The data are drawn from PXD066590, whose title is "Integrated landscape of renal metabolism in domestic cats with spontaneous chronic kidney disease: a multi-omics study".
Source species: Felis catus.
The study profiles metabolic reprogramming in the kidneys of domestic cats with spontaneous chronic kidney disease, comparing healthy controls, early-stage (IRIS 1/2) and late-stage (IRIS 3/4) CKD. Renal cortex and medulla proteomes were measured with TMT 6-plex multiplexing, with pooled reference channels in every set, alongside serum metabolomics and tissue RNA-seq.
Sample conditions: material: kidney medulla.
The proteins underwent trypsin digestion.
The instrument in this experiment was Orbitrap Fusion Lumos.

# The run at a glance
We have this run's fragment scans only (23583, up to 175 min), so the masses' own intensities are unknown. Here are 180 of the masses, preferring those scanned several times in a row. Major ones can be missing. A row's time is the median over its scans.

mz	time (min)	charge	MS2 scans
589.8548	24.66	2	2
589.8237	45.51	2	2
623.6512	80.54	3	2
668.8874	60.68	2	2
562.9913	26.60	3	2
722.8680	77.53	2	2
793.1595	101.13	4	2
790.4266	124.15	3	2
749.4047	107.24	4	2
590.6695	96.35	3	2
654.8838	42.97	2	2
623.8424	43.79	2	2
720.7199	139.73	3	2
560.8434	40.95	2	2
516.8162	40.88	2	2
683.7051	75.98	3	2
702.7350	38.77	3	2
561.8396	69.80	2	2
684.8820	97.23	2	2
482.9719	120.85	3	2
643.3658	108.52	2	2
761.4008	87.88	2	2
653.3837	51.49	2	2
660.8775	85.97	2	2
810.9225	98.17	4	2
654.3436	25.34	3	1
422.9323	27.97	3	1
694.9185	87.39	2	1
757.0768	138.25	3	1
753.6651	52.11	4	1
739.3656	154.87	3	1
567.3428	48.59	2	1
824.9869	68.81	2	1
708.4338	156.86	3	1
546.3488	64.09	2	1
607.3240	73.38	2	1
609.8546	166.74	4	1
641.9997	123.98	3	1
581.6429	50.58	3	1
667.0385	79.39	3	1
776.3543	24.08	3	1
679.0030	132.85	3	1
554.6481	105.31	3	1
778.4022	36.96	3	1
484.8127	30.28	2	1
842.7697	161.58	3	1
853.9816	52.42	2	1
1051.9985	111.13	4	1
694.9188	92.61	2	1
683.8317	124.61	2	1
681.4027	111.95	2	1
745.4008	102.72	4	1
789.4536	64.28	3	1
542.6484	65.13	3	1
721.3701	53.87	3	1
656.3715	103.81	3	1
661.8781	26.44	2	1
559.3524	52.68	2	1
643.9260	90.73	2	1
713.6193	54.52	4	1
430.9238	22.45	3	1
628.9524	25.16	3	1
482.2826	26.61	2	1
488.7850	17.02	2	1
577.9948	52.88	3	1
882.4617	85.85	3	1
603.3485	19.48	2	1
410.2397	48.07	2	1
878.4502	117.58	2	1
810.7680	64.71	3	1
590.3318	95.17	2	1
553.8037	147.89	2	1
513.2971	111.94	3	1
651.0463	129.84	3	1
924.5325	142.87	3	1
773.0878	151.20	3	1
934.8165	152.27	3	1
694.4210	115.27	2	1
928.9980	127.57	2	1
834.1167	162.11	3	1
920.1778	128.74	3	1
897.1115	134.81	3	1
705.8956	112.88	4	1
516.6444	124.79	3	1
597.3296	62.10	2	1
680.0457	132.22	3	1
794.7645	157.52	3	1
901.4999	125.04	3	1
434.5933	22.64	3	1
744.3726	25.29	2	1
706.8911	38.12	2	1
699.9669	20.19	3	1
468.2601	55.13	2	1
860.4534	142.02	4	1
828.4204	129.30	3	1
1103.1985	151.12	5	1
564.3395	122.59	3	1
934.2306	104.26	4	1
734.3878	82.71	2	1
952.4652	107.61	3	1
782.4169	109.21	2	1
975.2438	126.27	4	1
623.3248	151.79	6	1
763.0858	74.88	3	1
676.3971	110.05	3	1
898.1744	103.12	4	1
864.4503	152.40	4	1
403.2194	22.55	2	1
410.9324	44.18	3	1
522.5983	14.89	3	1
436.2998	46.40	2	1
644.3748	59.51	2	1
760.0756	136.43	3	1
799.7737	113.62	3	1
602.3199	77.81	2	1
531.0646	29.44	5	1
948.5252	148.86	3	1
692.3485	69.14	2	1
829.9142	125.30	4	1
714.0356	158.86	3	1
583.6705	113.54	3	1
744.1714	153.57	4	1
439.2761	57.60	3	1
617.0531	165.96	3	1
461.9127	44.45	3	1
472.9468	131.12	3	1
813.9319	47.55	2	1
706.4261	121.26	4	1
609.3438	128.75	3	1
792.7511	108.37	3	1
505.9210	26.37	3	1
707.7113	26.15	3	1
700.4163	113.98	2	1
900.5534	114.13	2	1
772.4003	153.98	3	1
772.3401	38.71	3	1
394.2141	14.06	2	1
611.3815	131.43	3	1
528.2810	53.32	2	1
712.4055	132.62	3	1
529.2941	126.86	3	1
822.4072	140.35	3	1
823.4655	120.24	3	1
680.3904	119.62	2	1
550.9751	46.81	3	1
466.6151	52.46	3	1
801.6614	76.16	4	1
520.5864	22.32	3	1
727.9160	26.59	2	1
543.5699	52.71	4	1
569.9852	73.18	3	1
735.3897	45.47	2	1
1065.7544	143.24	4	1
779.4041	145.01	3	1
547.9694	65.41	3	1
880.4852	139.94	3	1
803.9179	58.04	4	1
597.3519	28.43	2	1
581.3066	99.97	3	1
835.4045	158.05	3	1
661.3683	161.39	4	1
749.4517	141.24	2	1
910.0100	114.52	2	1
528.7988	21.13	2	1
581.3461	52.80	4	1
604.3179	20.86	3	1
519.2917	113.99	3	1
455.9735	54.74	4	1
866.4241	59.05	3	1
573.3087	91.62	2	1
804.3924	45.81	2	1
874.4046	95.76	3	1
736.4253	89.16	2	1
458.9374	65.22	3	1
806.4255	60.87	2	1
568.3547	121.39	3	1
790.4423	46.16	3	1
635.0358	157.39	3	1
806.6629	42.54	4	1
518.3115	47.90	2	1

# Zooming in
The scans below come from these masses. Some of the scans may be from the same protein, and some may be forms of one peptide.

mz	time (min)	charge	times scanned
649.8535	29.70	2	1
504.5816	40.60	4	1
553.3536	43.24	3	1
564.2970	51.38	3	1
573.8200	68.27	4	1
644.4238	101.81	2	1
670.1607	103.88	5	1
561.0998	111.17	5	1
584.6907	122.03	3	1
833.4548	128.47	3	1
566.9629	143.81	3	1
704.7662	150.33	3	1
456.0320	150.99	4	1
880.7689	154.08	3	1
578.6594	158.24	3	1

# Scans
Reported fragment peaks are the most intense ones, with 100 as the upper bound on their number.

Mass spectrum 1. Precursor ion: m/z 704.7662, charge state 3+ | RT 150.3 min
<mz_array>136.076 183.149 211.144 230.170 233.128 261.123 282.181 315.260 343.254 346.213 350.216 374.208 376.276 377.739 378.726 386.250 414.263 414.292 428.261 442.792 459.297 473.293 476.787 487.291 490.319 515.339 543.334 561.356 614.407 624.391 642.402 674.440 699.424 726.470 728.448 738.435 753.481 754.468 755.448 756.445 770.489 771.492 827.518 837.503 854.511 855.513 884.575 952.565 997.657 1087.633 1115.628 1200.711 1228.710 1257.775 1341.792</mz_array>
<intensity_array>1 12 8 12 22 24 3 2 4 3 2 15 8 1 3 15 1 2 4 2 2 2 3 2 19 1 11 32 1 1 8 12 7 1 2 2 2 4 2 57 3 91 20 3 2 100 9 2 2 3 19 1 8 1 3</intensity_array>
Best hit: (tmt)-IAEVGGVPYLLPLANK(tmt), probability 99%
Annotation:
376.276  y1
490.319  y2
561.356  y3
674.440  y4
771.492  y5
386.250  y5(2+)
884.575  y6
442.792  y6(2+)
997.657  y7
1257.775  y9
343.254  b1
414.292  b2
543.334  b3
642.402  b4
699.424  b5
756.445  b6
855.513  b7
952.565  b8
1115.628  b9
1228.710  b10
1341.792  b11
473.293  y2-NH3
754.468  y5-NH3
377.739  y5-NH3(2+)
624.391  b4-H2O
738.435  b6-H2O
837.503  b7-H2O
315.260  a1
515.339  a3
614.407  a4
728.448  a6
827.518  a7
1087.633  a9
1200.711  a10
183.149  internal-LP-CO
211.144  internal-LP
233.128  internal-PY-CO
261.123  internal-PY
282.181  internal-PLA
374.208  internal-PYL
487.291  internal-PYLL
136.076  immonium Y
230.170  whole tag

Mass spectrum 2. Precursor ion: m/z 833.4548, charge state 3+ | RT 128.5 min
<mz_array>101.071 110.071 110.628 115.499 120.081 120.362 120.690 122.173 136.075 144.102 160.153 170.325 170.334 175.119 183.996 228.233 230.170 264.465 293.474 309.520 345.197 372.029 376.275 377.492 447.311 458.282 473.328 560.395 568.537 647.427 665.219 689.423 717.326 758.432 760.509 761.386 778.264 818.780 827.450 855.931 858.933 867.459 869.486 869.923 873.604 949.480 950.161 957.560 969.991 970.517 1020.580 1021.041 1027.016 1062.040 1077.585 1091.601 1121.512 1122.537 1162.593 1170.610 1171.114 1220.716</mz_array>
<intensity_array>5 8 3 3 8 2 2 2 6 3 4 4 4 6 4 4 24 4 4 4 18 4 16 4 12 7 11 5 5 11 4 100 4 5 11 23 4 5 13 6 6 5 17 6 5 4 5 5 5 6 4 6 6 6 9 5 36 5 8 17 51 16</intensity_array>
Best hit: (tmt)-DITSDTSGDYRNALLSLAK(tmt), probability 99%
Annotation:
376.275  y1
447.311  y2
560.395  y3
647.427  y4
760.509  y5
873.604  y6
689.423  y10(2+)
869.486  y14(2+)
970.517  y16(2+)
1021.041  y17(2+)
1077.585  y18(2+)
345.197  b1
458.282  b2
761.386  b5
1121.512  b9
869.923  b14(2+)
969.991  b16(2+)
1062.040  b18(2+)
827.450  p-H2O(3+)
136.075  immonium Y
230.170  whole tag

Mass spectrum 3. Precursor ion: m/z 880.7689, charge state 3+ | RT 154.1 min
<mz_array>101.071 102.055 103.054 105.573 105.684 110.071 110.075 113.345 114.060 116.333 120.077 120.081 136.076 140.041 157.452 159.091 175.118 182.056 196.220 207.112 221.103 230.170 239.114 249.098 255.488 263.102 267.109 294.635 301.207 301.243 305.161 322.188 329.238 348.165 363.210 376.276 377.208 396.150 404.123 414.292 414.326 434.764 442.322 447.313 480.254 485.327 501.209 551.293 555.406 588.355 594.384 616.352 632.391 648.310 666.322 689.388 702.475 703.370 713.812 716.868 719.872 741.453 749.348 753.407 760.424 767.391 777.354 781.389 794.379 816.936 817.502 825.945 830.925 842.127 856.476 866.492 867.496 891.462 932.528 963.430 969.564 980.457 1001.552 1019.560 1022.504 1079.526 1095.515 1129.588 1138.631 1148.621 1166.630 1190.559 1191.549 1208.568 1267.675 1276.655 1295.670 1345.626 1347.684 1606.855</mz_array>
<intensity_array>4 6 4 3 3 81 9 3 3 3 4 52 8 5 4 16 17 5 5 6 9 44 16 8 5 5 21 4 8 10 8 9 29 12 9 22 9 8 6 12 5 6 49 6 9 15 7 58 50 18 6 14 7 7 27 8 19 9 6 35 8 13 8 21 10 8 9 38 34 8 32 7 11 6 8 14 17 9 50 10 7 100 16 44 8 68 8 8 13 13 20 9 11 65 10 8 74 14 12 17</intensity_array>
Best hit: (tmt)-VLIFDDSFEHEVWQDAASFR, probability 99%
Annotation:
175.118  y1
322.188  y2
480.254  y4
551.293  y5
666.322  y6
794.379  y7
980.457  y8
1079.526  y9
1208.568  y10
1345.626  y11
329.238  b1
442.322  b2
555.406  b3
702.475  b4
817.502  b5
932.528  b6
1019.560  b7
1166.630  b8
1295.670  b9
716.868  b10(2+)
781.389  b11(2+)
830.925  b12(2+)
305.161  y2-NH3
648.310  y6-H2O
777.354  y7-NH3
963.430  y8-NH3
1190.559  y10-H2O
1191.549  y10-NH3
1001.552  b7-H2O
1148.621  b8-H2O
301.243  a1
414.326  a2
1138.631  a8
1267.675  a9
239.114  internal-EH-CO
249.098  internal-EH-H2O
263.102  internal-FD
267.109  internal-EH
396.150  internal-EHE
501.209  internal-SFEH
101.071  immonium Q
102.055  immonium E
110.071  immonium H
120.081  immonium F
159.091  immonium W
230.170  whole tag

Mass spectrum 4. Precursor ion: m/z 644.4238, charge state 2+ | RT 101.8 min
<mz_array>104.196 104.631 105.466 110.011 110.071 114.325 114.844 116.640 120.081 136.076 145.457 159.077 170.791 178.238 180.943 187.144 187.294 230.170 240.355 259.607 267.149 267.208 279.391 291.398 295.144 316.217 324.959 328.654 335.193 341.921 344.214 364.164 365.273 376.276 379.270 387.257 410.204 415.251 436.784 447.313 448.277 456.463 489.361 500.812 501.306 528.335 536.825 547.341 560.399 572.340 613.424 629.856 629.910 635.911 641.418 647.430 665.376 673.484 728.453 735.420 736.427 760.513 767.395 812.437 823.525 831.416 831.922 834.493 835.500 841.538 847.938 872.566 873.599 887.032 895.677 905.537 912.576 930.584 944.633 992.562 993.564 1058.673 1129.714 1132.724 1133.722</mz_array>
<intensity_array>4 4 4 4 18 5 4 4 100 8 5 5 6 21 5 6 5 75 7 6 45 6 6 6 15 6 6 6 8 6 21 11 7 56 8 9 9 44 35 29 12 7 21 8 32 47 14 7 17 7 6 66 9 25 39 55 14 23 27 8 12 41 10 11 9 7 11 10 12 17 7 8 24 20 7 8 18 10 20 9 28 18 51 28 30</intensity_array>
Against scan 2, this peptide measures about 1210.51 Da lighter. Recurring here: scan 2's y1, y2, y3, y4, y5 and y6.
Best hit: (tmt)-NALLSLAK(tmt), probability 99%
Annotation:
376.276  y1
447.313  y2
560.399  y3
647.430  y4
760.513  y5
873.599  y6
944.633  y7
344.214  b1
415.251  b2
528.335  b3
641.418  b4
728.453  b5
841.538  b6
912.576  b7
823.525  b6-H2O
316.217  a1
387.257  a2
613.424  a4
635.911  p-NH3(2+)
230.170  whole tag

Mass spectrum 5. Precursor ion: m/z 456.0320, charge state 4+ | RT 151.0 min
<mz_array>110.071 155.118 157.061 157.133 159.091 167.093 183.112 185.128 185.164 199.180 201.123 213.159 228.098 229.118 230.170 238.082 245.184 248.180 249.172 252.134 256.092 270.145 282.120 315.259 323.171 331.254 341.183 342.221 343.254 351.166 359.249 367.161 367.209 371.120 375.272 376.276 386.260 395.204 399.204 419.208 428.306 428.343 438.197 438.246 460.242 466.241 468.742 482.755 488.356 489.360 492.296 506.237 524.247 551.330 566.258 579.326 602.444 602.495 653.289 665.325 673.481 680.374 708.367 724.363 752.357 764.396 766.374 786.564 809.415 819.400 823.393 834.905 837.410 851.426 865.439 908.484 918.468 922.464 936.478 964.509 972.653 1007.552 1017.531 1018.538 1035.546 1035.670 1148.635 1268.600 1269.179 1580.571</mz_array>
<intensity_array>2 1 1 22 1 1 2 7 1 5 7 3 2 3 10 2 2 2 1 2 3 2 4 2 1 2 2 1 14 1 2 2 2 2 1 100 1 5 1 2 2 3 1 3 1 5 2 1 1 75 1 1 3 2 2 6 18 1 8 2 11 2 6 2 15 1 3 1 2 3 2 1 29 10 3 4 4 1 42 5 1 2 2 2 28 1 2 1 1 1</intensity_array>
Best hit: ALSGHLEEVVLALLK(tmt), probability 99%
Annotation:
376.276  y1
489.360  y2
245.184  y2(2+)
602.444  y3
673.481  y4
786.564  y5
185.128  b2
466.241  b5
579.326  b6
708.367  b7
837.410  b8
419.208  b8(2+)
936.478  b9
468.742  b9(2+)
1035.546  b10
1148.635  b11
359.249  y1-NH3
819.400  b8-H2O
918.468  b9-H2O
1017.531  b10-H2O
157.133  a2
438.246  a5
551.330  a6
680.374  a7
809.415  a8
908.484  a9
1007.552  a10
183.112  internal-LS-H2O
185.164  internal-VL-CO
201.123  internal-LS
213.159  internal-VL
229.118  internal-EV
282.120  internal-SGH
395.204  internal-LSGH
110.071  immonium H
230.170  whole tag
1018.538  b10-H2O 13C

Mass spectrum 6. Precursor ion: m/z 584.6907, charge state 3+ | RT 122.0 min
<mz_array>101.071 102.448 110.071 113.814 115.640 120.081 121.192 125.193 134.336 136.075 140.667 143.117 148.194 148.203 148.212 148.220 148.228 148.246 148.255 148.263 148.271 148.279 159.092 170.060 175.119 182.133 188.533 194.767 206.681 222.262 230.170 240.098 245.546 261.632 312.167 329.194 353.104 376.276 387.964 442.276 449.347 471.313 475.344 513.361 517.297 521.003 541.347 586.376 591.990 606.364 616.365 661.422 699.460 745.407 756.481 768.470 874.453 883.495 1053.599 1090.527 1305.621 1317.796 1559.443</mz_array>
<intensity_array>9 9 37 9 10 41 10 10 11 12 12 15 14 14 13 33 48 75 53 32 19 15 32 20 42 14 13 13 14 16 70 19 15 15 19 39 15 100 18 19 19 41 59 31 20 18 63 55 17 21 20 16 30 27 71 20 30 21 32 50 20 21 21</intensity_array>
Best hit: K(tmt)DLIGIDNLVIPGR, probability 90%; else (tmt)-KDLIGIDNLVIPGR, probability 5%
These differ only in where the modification sits.
Annotation for the leading candidate:
175.119  y1
329.194  y3
442.276  y4
541.347  y5
768.470  y7
883.495  y8
1053.599  y10
586.376  b3
699.460  b4
756.481  b5
606.364  b9(2+)
312.167  y3-NH3
230.170  whole tag

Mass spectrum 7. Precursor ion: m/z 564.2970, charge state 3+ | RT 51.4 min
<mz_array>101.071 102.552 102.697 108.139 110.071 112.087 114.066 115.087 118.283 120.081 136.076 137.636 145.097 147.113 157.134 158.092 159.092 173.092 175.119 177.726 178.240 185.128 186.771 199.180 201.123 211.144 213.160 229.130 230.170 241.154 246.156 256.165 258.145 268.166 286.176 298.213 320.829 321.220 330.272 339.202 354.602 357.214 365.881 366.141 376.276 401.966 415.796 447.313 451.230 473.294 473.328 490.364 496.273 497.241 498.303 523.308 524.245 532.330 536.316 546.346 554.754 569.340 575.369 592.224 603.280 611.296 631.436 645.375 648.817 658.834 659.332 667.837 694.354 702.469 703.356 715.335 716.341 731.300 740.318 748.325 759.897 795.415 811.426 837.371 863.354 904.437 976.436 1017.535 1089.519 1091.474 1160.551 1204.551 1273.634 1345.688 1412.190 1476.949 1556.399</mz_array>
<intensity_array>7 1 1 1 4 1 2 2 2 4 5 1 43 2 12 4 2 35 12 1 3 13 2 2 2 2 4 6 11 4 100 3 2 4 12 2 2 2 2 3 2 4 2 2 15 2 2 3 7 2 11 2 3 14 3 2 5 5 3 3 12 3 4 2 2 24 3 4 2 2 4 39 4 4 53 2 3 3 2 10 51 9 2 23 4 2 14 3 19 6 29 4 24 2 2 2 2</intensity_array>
Best hit: TALALLDRPSEYDAR, probability 99%
Annotation:
175.119  y1
246.156  y2
524.245  y4
740.318  y6
837.371  y7
497.241  y8(2+)
554.754  y9(2+)
611.296  y10(2+)
667.837  y11(2+)
703.356  y12(2+)
759.897  y13(2+)
795.415  y14(2+)
173.092  b2
286.176  b3
357.214  b4
158.092  y1-NH3
229.130  y2-NH3
1091.474  y9-NH3
1204.551  y10-NH3
658.834  y11-H2O(2+)
694.354  y12-H2O(2+)
268.166  b3-H2O
339.202  b4-H2O
145.097  a2
157.134  internal-AL-CO
185.128  internal-AL
256.165  internal-ALA
298.213  internal-LAL
498.303  internal-LLDR
592.224  internal-PSEYD
112.087  immonium R-NH3
136.076  immonium Y

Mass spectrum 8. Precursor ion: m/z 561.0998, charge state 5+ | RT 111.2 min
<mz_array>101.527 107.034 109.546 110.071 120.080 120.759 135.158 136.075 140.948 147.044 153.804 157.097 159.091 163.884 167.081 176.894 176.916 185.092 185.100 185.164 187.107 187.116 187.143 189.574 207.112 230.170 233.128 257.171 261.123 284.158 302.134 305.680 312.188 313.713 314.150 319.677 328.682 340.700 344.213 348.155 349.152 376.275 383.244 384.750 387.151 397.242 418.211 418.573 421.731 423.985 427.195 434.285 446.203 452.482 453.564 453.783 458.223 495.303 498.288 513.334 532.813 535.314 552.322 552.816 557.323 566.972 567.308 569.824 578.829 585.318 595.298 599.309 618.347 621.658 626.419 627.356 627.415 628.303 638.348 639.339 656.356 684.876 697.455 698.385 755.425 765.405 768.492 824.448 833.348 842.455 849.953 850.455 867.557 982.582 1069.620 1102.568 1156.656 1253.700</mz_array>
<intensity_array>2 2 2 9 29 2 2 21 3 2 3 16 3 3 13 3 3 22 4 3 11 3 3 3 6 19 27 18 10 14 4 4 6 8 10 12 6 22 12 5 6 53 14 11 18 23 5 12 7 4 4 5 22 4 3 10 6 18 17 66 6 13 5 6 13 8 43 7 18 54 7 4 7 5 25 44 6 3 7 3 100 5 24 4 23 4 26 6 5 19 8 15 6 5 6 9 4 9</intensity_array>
Best hit: (tmt)-GGPGSAVSPYPSFNPSSDVAALHK(tmt) isolated at M+1, probability 99%
Annotation:
376.275  y1
513.334  y2
257.171  y2(2+)
626.419  y3
313.713  y3(2+)
697.455  y4
768.492  y5
384.750  y5(2+)
867.557  y6
434.285  y6(2+)
982.582  y7
1069.620  y8
535.314  y8(2+)
1156.656  y9
578.829  y9(2+)
1253.700  y10
627.356  y10(2+)
418.573  y10(3+)
849.953  y14(2+)
566.972  y14(3+)
344.213  b2
498.288  b4
585.318  b5
656.356  b6
755.425  b7
842.455  b8
1102.568  b10
569.824  y9-H2O(2+)
618.347  y10-H2O(2+)
567.308  b5-H2O
638.348  b6-H2O
824.448  b8-H2O
557.323  a5
157.097  internal-SP-CO
167.081  internal-SP-H2O
185.092  internal-SP
187.107  internal-VS
233.128  internal-PY-CO
261.123  internal-PY
284.158  internal-VSP
302.134  internal-SDV
348.155  internal-SPY
349.152  internal-SFN
387.151  internal-PSSD
446.203  internal-PSFN
110.071  immonium H
120.080  immonium F
136.075  immonium Y
230.170  whole tag
850.455  y14(2+) 13C

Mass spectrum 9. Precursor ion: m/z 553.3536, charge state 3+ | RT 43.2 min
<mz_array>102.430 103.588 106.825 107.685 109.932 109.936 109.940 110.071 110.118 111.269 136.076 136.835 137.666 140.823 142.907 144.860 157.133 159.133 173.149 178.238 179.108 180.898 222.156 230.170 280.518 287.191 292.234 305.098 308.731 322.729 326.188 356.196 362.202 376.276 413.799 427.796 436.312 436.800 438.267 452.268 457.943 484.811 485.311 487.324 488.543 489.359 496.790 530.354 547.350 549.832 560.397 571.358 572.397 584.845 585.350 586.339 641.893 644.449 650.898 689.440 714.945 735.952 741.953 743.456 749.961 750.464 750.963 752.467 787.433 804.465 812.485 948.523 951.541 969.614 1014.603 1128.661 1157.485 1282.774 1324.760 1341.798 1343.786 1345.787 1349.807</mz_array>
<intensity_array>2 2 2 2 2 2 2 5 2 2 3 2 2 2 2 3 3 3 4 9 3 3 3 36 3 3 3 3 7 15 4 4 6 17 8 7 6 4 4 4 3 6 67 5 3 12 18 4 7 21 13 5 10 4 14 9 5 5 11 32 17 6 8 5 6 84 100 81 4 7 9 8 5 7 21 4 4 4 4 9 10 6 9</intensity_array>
Best hit: (tmt)-GK(tmt)PLDEALK(tmt), probability 99%
Annotation:
376.276  y1
489.359  y2
560.397  y3
689.440  y4
804.465  y5
1014.603  y7
287.191  b1
644.449  b2
322.729  b2(2+)
427.796  b4(2+)
969.614  b5
485.311  b5(2+)
549.832  b6(2+)
585.350  b7(2+)
1282.774  b8
641.893  b8(2+)
787.433  y5-NH3
547.350  p-H2O(3+)
230.170  whole tag

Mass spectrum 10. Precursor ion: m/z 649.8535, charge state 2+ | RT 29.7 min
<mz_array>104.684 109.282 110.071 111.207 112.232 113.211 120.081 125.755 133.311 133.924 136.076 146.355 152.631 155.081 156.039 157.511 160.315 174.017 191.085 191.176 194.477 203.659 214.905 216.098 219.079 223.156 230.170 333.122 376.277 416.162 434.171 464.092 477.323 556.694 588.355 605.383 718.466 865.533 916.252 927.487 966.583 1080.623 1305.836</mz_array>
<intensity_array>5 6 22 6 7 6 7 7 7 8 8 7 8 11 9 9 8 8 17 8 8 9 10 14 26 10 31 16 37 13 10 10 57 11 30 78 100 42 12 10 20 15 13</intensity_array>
Best hit: M(ox)ANTFIQTK(tmt), probability 99%
Annotation:
376.277  y1
477.323  y2
605.383  y3
718.466  y4
865.533  y5
966.583  y6
1080.623  y7
219.079  b2
333.122  b3
434.171  b4
588.355  y3-NH3
155.081  b2-CH4SO
416.162  b4-H2O
191.085  a2
216.098  internal-NT
120.081  immonium F
230.170  whole tag

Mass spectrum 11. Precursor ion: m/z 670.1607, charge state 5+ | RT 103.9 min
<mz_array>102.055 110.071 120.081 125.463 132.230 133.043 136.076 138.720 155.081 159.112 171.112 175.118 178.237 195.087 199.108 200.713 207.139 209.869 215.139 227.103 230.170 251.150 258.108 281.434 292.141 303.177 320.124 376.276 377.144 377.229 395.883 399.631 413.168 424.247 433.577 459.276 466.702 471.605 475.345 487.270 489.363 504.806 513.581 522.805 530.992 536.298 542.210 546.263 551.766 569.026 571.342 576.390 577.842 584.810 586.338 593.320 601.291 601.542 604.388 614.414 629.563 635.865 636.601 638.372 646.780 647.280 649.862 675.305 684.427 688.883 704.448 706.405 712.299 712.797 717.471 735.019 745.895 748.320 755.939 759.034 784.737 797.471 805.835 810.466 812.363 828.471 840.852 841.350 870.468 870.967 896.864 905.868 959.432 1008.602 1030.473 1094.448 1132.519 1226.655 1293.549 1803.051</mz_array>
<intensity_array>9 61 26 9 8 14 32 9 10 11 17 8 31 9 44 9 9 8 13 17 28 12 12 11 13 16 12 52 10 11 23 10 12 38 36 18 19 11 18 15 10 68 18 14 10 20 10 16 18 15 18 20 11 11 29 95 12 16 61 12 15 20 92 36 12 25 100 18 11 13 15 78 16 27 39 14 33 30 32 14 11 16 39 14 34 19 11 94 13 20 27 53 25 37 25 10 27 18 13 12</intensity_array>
Best hit: (tmt)-TQPLQHHNLLVC(cam)SVN(deam)GFYPGHIEVK(tmt), probability 90%
Annotation:
376.276  y1
475.345  y2
604.388  y3
717.471  y4
1008.602  y7
504.806  y7(2+)
586.338  y8(2+)
745.895  y11(2+)
459.276  b2
797.471  b5
536.298  b7(2+)
593.320  b8(2+)
395.883  b8(3+)
649.862  b9(2+)
433.577  b9(3+)
706.405  b10(2+)
755.939  b11(2+)
584.810  b8-NH3(2+)
870.468  b13-H2O(2+)
292.141  internal-PGH
320.124  internal-N(deam)GF
102.055  immonium E
110.071  immonium H
120.081  immonium F
133.043  immonium C(cam)
136.076  immonium Y
230.170  whole tag
870.967  b13-H2O(2+) 13C

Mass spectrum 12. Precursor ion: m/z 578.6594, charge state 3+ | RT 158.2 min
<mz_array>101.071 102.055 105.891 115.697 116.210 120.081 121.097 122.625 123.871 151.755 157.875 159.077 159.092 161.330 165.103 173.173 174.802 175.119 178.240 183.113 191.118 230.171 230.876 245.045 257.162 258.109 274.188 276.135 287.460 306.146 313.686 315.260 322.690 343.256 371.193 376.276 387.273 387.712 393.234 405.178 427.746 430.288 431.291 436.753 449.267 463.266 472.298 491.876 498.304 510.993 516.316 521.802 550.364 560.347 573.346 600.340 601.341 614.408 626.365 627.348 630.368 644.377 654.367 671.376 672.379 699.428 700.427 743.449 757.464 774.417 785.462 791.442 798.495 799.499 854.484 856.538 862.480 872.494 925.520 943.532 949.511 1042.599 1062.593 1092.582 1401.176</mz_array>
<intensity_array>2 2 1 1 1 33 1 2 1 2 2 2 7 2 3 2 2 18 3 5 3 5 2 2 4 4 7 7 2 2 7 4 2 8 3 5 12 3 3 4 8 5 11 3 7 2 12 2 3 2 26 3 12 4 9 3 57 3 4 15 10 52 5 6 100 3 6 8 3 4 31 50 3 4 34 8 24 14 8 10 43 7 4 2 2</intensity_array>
Best hit: (tmt)-IEEALSAFQELVR, probability 99%
Annotation:
175.119  y1
274.188  y2
387.273  y3
516.316  y4
644.377  y5
322.690  y5(2+)
791.442  y6
862.480  y7
949.511  y8
1062.593  y9
343.256  b1
472.298  b2
601.341  b3
672.379  b4
785.462  b5
872.494  b6
943.532  b7
257.162  y2-NH3
498.304  y4-H2O
626.365  y5-H2O
627.348  y5-NH3
313.686  y5-H2O(2+)
774.417  y6-NH3
387.712  y6-NH3(2+)
654.367  b4-H2O
854.484  b6-H2O
925.520  b7-H2O
315.260  a1
573.346  a3
757.464  a5
159.077  internal-SA
258.109  internal-QE
276.135  internal-FQ
306.146  internal-SAF
371.193  internal-QEL
405.178  internal-FQE
101.071  immonium Q
102.055  immonium E
120.081  immonium F
230.171  whole tag

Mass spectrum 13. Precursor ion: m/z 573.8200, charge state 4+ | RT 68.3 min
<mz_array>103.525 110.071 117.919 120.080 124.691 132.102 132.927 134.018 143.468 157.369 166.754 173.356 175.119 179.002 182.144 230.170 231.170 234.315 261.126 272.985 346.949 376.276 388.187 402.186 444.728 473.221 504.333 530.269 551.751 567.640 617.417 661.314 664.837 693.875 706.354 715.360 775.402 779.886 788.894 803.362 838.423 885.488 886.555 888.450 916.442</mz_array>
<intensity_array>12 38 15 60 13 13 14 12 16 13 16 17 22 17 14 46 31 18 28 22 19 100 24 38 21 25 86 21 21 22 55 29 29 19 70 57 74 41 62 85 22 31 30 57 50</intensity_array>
Best hit: HYGDK(tmt)PVGMGGTFVIQK(tmt), probability 90%
Annotation:
376.276  y1
504.333  y2
617.417  y3
664.837  b11(2+)
715.360  b12(2+)
788.894  b13(2+)
838.423  b14(2+)
706.354  b12-H2O(2+)
779.886  b13-H2O(2+)
110.071  immonium H
120.080  immonium F
230.170  whole tag

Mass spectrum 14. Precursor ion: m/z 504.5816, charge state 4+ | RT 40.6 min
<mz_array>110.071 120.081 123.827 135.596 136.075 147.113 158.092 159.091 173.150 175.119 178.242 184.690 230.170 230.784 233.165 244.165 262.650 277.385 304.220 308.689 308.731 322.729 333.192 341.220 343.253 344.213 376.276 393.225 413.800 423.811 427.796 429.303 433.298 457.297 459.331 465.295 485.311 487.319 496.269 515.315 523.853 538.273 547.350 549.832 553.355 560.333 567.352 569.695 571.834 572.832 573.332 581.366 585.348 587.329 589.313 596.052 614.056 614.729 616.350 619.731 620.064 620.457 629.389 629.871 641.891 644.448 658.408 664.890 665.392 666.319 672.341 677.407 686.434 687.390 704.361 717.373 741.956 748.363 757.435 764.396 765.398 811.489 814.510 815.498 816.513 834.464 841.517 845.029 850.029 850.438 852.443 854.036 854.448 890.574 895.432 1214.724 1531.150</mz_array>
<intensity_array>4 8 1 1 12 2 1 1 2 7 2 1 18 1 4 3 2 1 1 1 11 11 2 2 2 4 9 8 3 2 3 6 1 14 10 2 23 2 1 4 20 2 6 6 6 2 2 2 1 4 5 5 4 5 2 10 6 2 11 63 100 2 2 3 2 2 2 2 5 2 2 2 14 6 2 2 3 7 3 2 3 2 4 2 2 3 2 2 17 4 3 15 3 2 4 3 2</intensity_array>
Relative to scan 9, the neutral mass is about 357.26 Da heavier. The peaks in common include scan 9's b2, b2(2+), b4(2+), b5(2+), b6(2+), b7(2+), b8(2+) and y1.
Best hit: (tmt)-GK(tmt)PLDEALK(tmt)K(tmt), probability 99%
Annotation:
376.276  y1
423.811  y3(2+)
459.331  y4(2+)
523.853  y5(2+)
581.366  y6(2+)
686.434  y8(2+)
644.448  b2
322.729  b2(2+)
427.796  b4(2+)
485.311  b5(2+)
549.832  b6(2+)
585.348  b7(2+)
641.891  b8(2+)
547.350  b9(3+)
629.389  y7-NH3(2+)
230.170  whole tag

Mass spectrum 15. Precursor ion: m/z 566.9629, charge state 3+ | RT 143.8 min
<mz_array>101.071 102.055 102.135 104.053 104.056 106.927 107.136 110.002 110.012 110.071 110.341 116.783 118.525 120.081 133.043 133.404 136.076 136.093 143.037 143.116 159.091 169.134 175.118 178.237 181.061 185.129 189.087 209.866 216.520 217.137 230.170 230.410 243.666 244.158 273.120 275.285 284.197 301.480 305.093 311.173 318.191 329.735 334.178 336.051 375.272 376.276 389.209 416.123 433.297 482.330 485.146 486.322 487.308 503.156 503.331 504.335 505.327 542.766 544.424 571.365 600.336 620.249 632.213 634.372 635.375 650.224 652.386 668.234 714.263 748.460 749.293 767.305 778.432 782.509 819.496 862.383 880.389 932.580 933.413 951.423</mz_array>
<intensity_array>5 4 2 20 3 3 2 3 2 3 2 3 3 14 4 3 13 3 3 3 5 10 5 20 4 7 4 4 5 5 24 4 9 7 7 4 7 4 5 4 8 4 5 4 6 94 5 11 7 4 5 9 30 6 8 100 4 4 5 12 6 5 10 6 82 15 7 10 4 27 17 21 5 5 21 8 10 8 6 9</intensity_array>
Best hit: ESGC(cam)SFVLALMQK(tmt), probability 99%
Annotation:
376.276  y1
504.335  y2
635.375  y3
318.191  y3(2+)
748.460  y4
819.496  y5
932.580  y6
668.234  b6
767.305  b7
880.389  b8
951.423  b9
486.322  y2-H2O
487.308  y2-NH3
244.158  y2-NH3(2+)
416.123  b4-H2O
503.156  b5-H2O
650.224  b6-H2O
749.293  b7-H2O
862.383  b8-H2O
933.413  b9-H2O
102.055  a1
189.087  a2
185.129  internal-LA
284.197  internal-VLA
305.093  internal-SGC(cam)
334.178  internal-SFV
101.071  immonium Q
104.053  immonium M
120.081  immonium F
133.043  immonium C(cam)
230.170  whole tag

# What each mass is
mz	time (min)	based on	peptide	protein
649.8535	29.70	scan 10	M(ox)ANTFIQTK(tmt)	ITIH2
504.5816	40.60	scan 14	(tmt)-GK(tmt)PLDEALK(tmt)K(tmt)	ANXA1
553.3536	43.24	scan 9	(tmt)-GK(tmt)PLDEALK(tmt)	ANXA1
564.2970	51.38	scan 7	TALALLDRPSEYDAR	ANXA13
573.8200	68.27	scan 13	HYGDK(tmt)PVGMGGTFVIQK(tmt)	CD1H11orf54
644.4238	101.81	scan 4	(tmt)-NALLSLAK(tmt)	ANXA1
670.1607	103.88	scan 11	(tmt)-TQPLQHHNLLVC(cam)SVN(deam)GFYPGHIEVK(tmt)	Feca-DRB
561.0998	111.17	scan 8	(tmt)-GGPGSAVSPYPSFNPSSDVAALHK(tmt) isolated at M+1	ANXA1
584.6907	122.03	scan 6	K(tmt)DLIGIDNLVIPGR (site uncertain)	FARP1
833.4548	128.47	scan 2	(tmt)-DITSDTSGDYRNALLSLAK(tmt)	ANXA1
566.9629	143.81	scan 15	ESGC(cam)SFVLALMQK(tmt)	IARS1
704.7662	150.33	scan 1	(tmt)-IAEVGGVPYLLPLANK(tmt)	CD1H11orf54
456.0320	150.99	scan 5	ALSGHLEEVVLALLK(tmt)	ANXA1
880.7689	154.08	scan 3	(tmt)-VLIFDDSFEHEVWQDAASFR	ASPH
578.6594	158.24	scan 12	(tmt)-IEEALSAFQELVR	ASPH

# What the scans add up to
- Scans 1 and 13: 2 peptides of Chromosome 11 open reading frame 54 (CD1H11orf54, A0ABI7XIT2). These scans cover residues 42-57 and 178-194 of its 298 residues.
- Scans 2, 4, 5, 8, 9 and 14: 6 peptides of Annexin (ANXA1, A0ABI7YAP7). These scans cover residues 49-72, 108-132 and 186-204 of its 364 residues.
- Scans 3 and 12: 2 peptides of Aspartate beta-hydroxylase (ASPH, A0ABI7WJA8). These scans cover residues 377-389 and 736-755 of its 778 residues.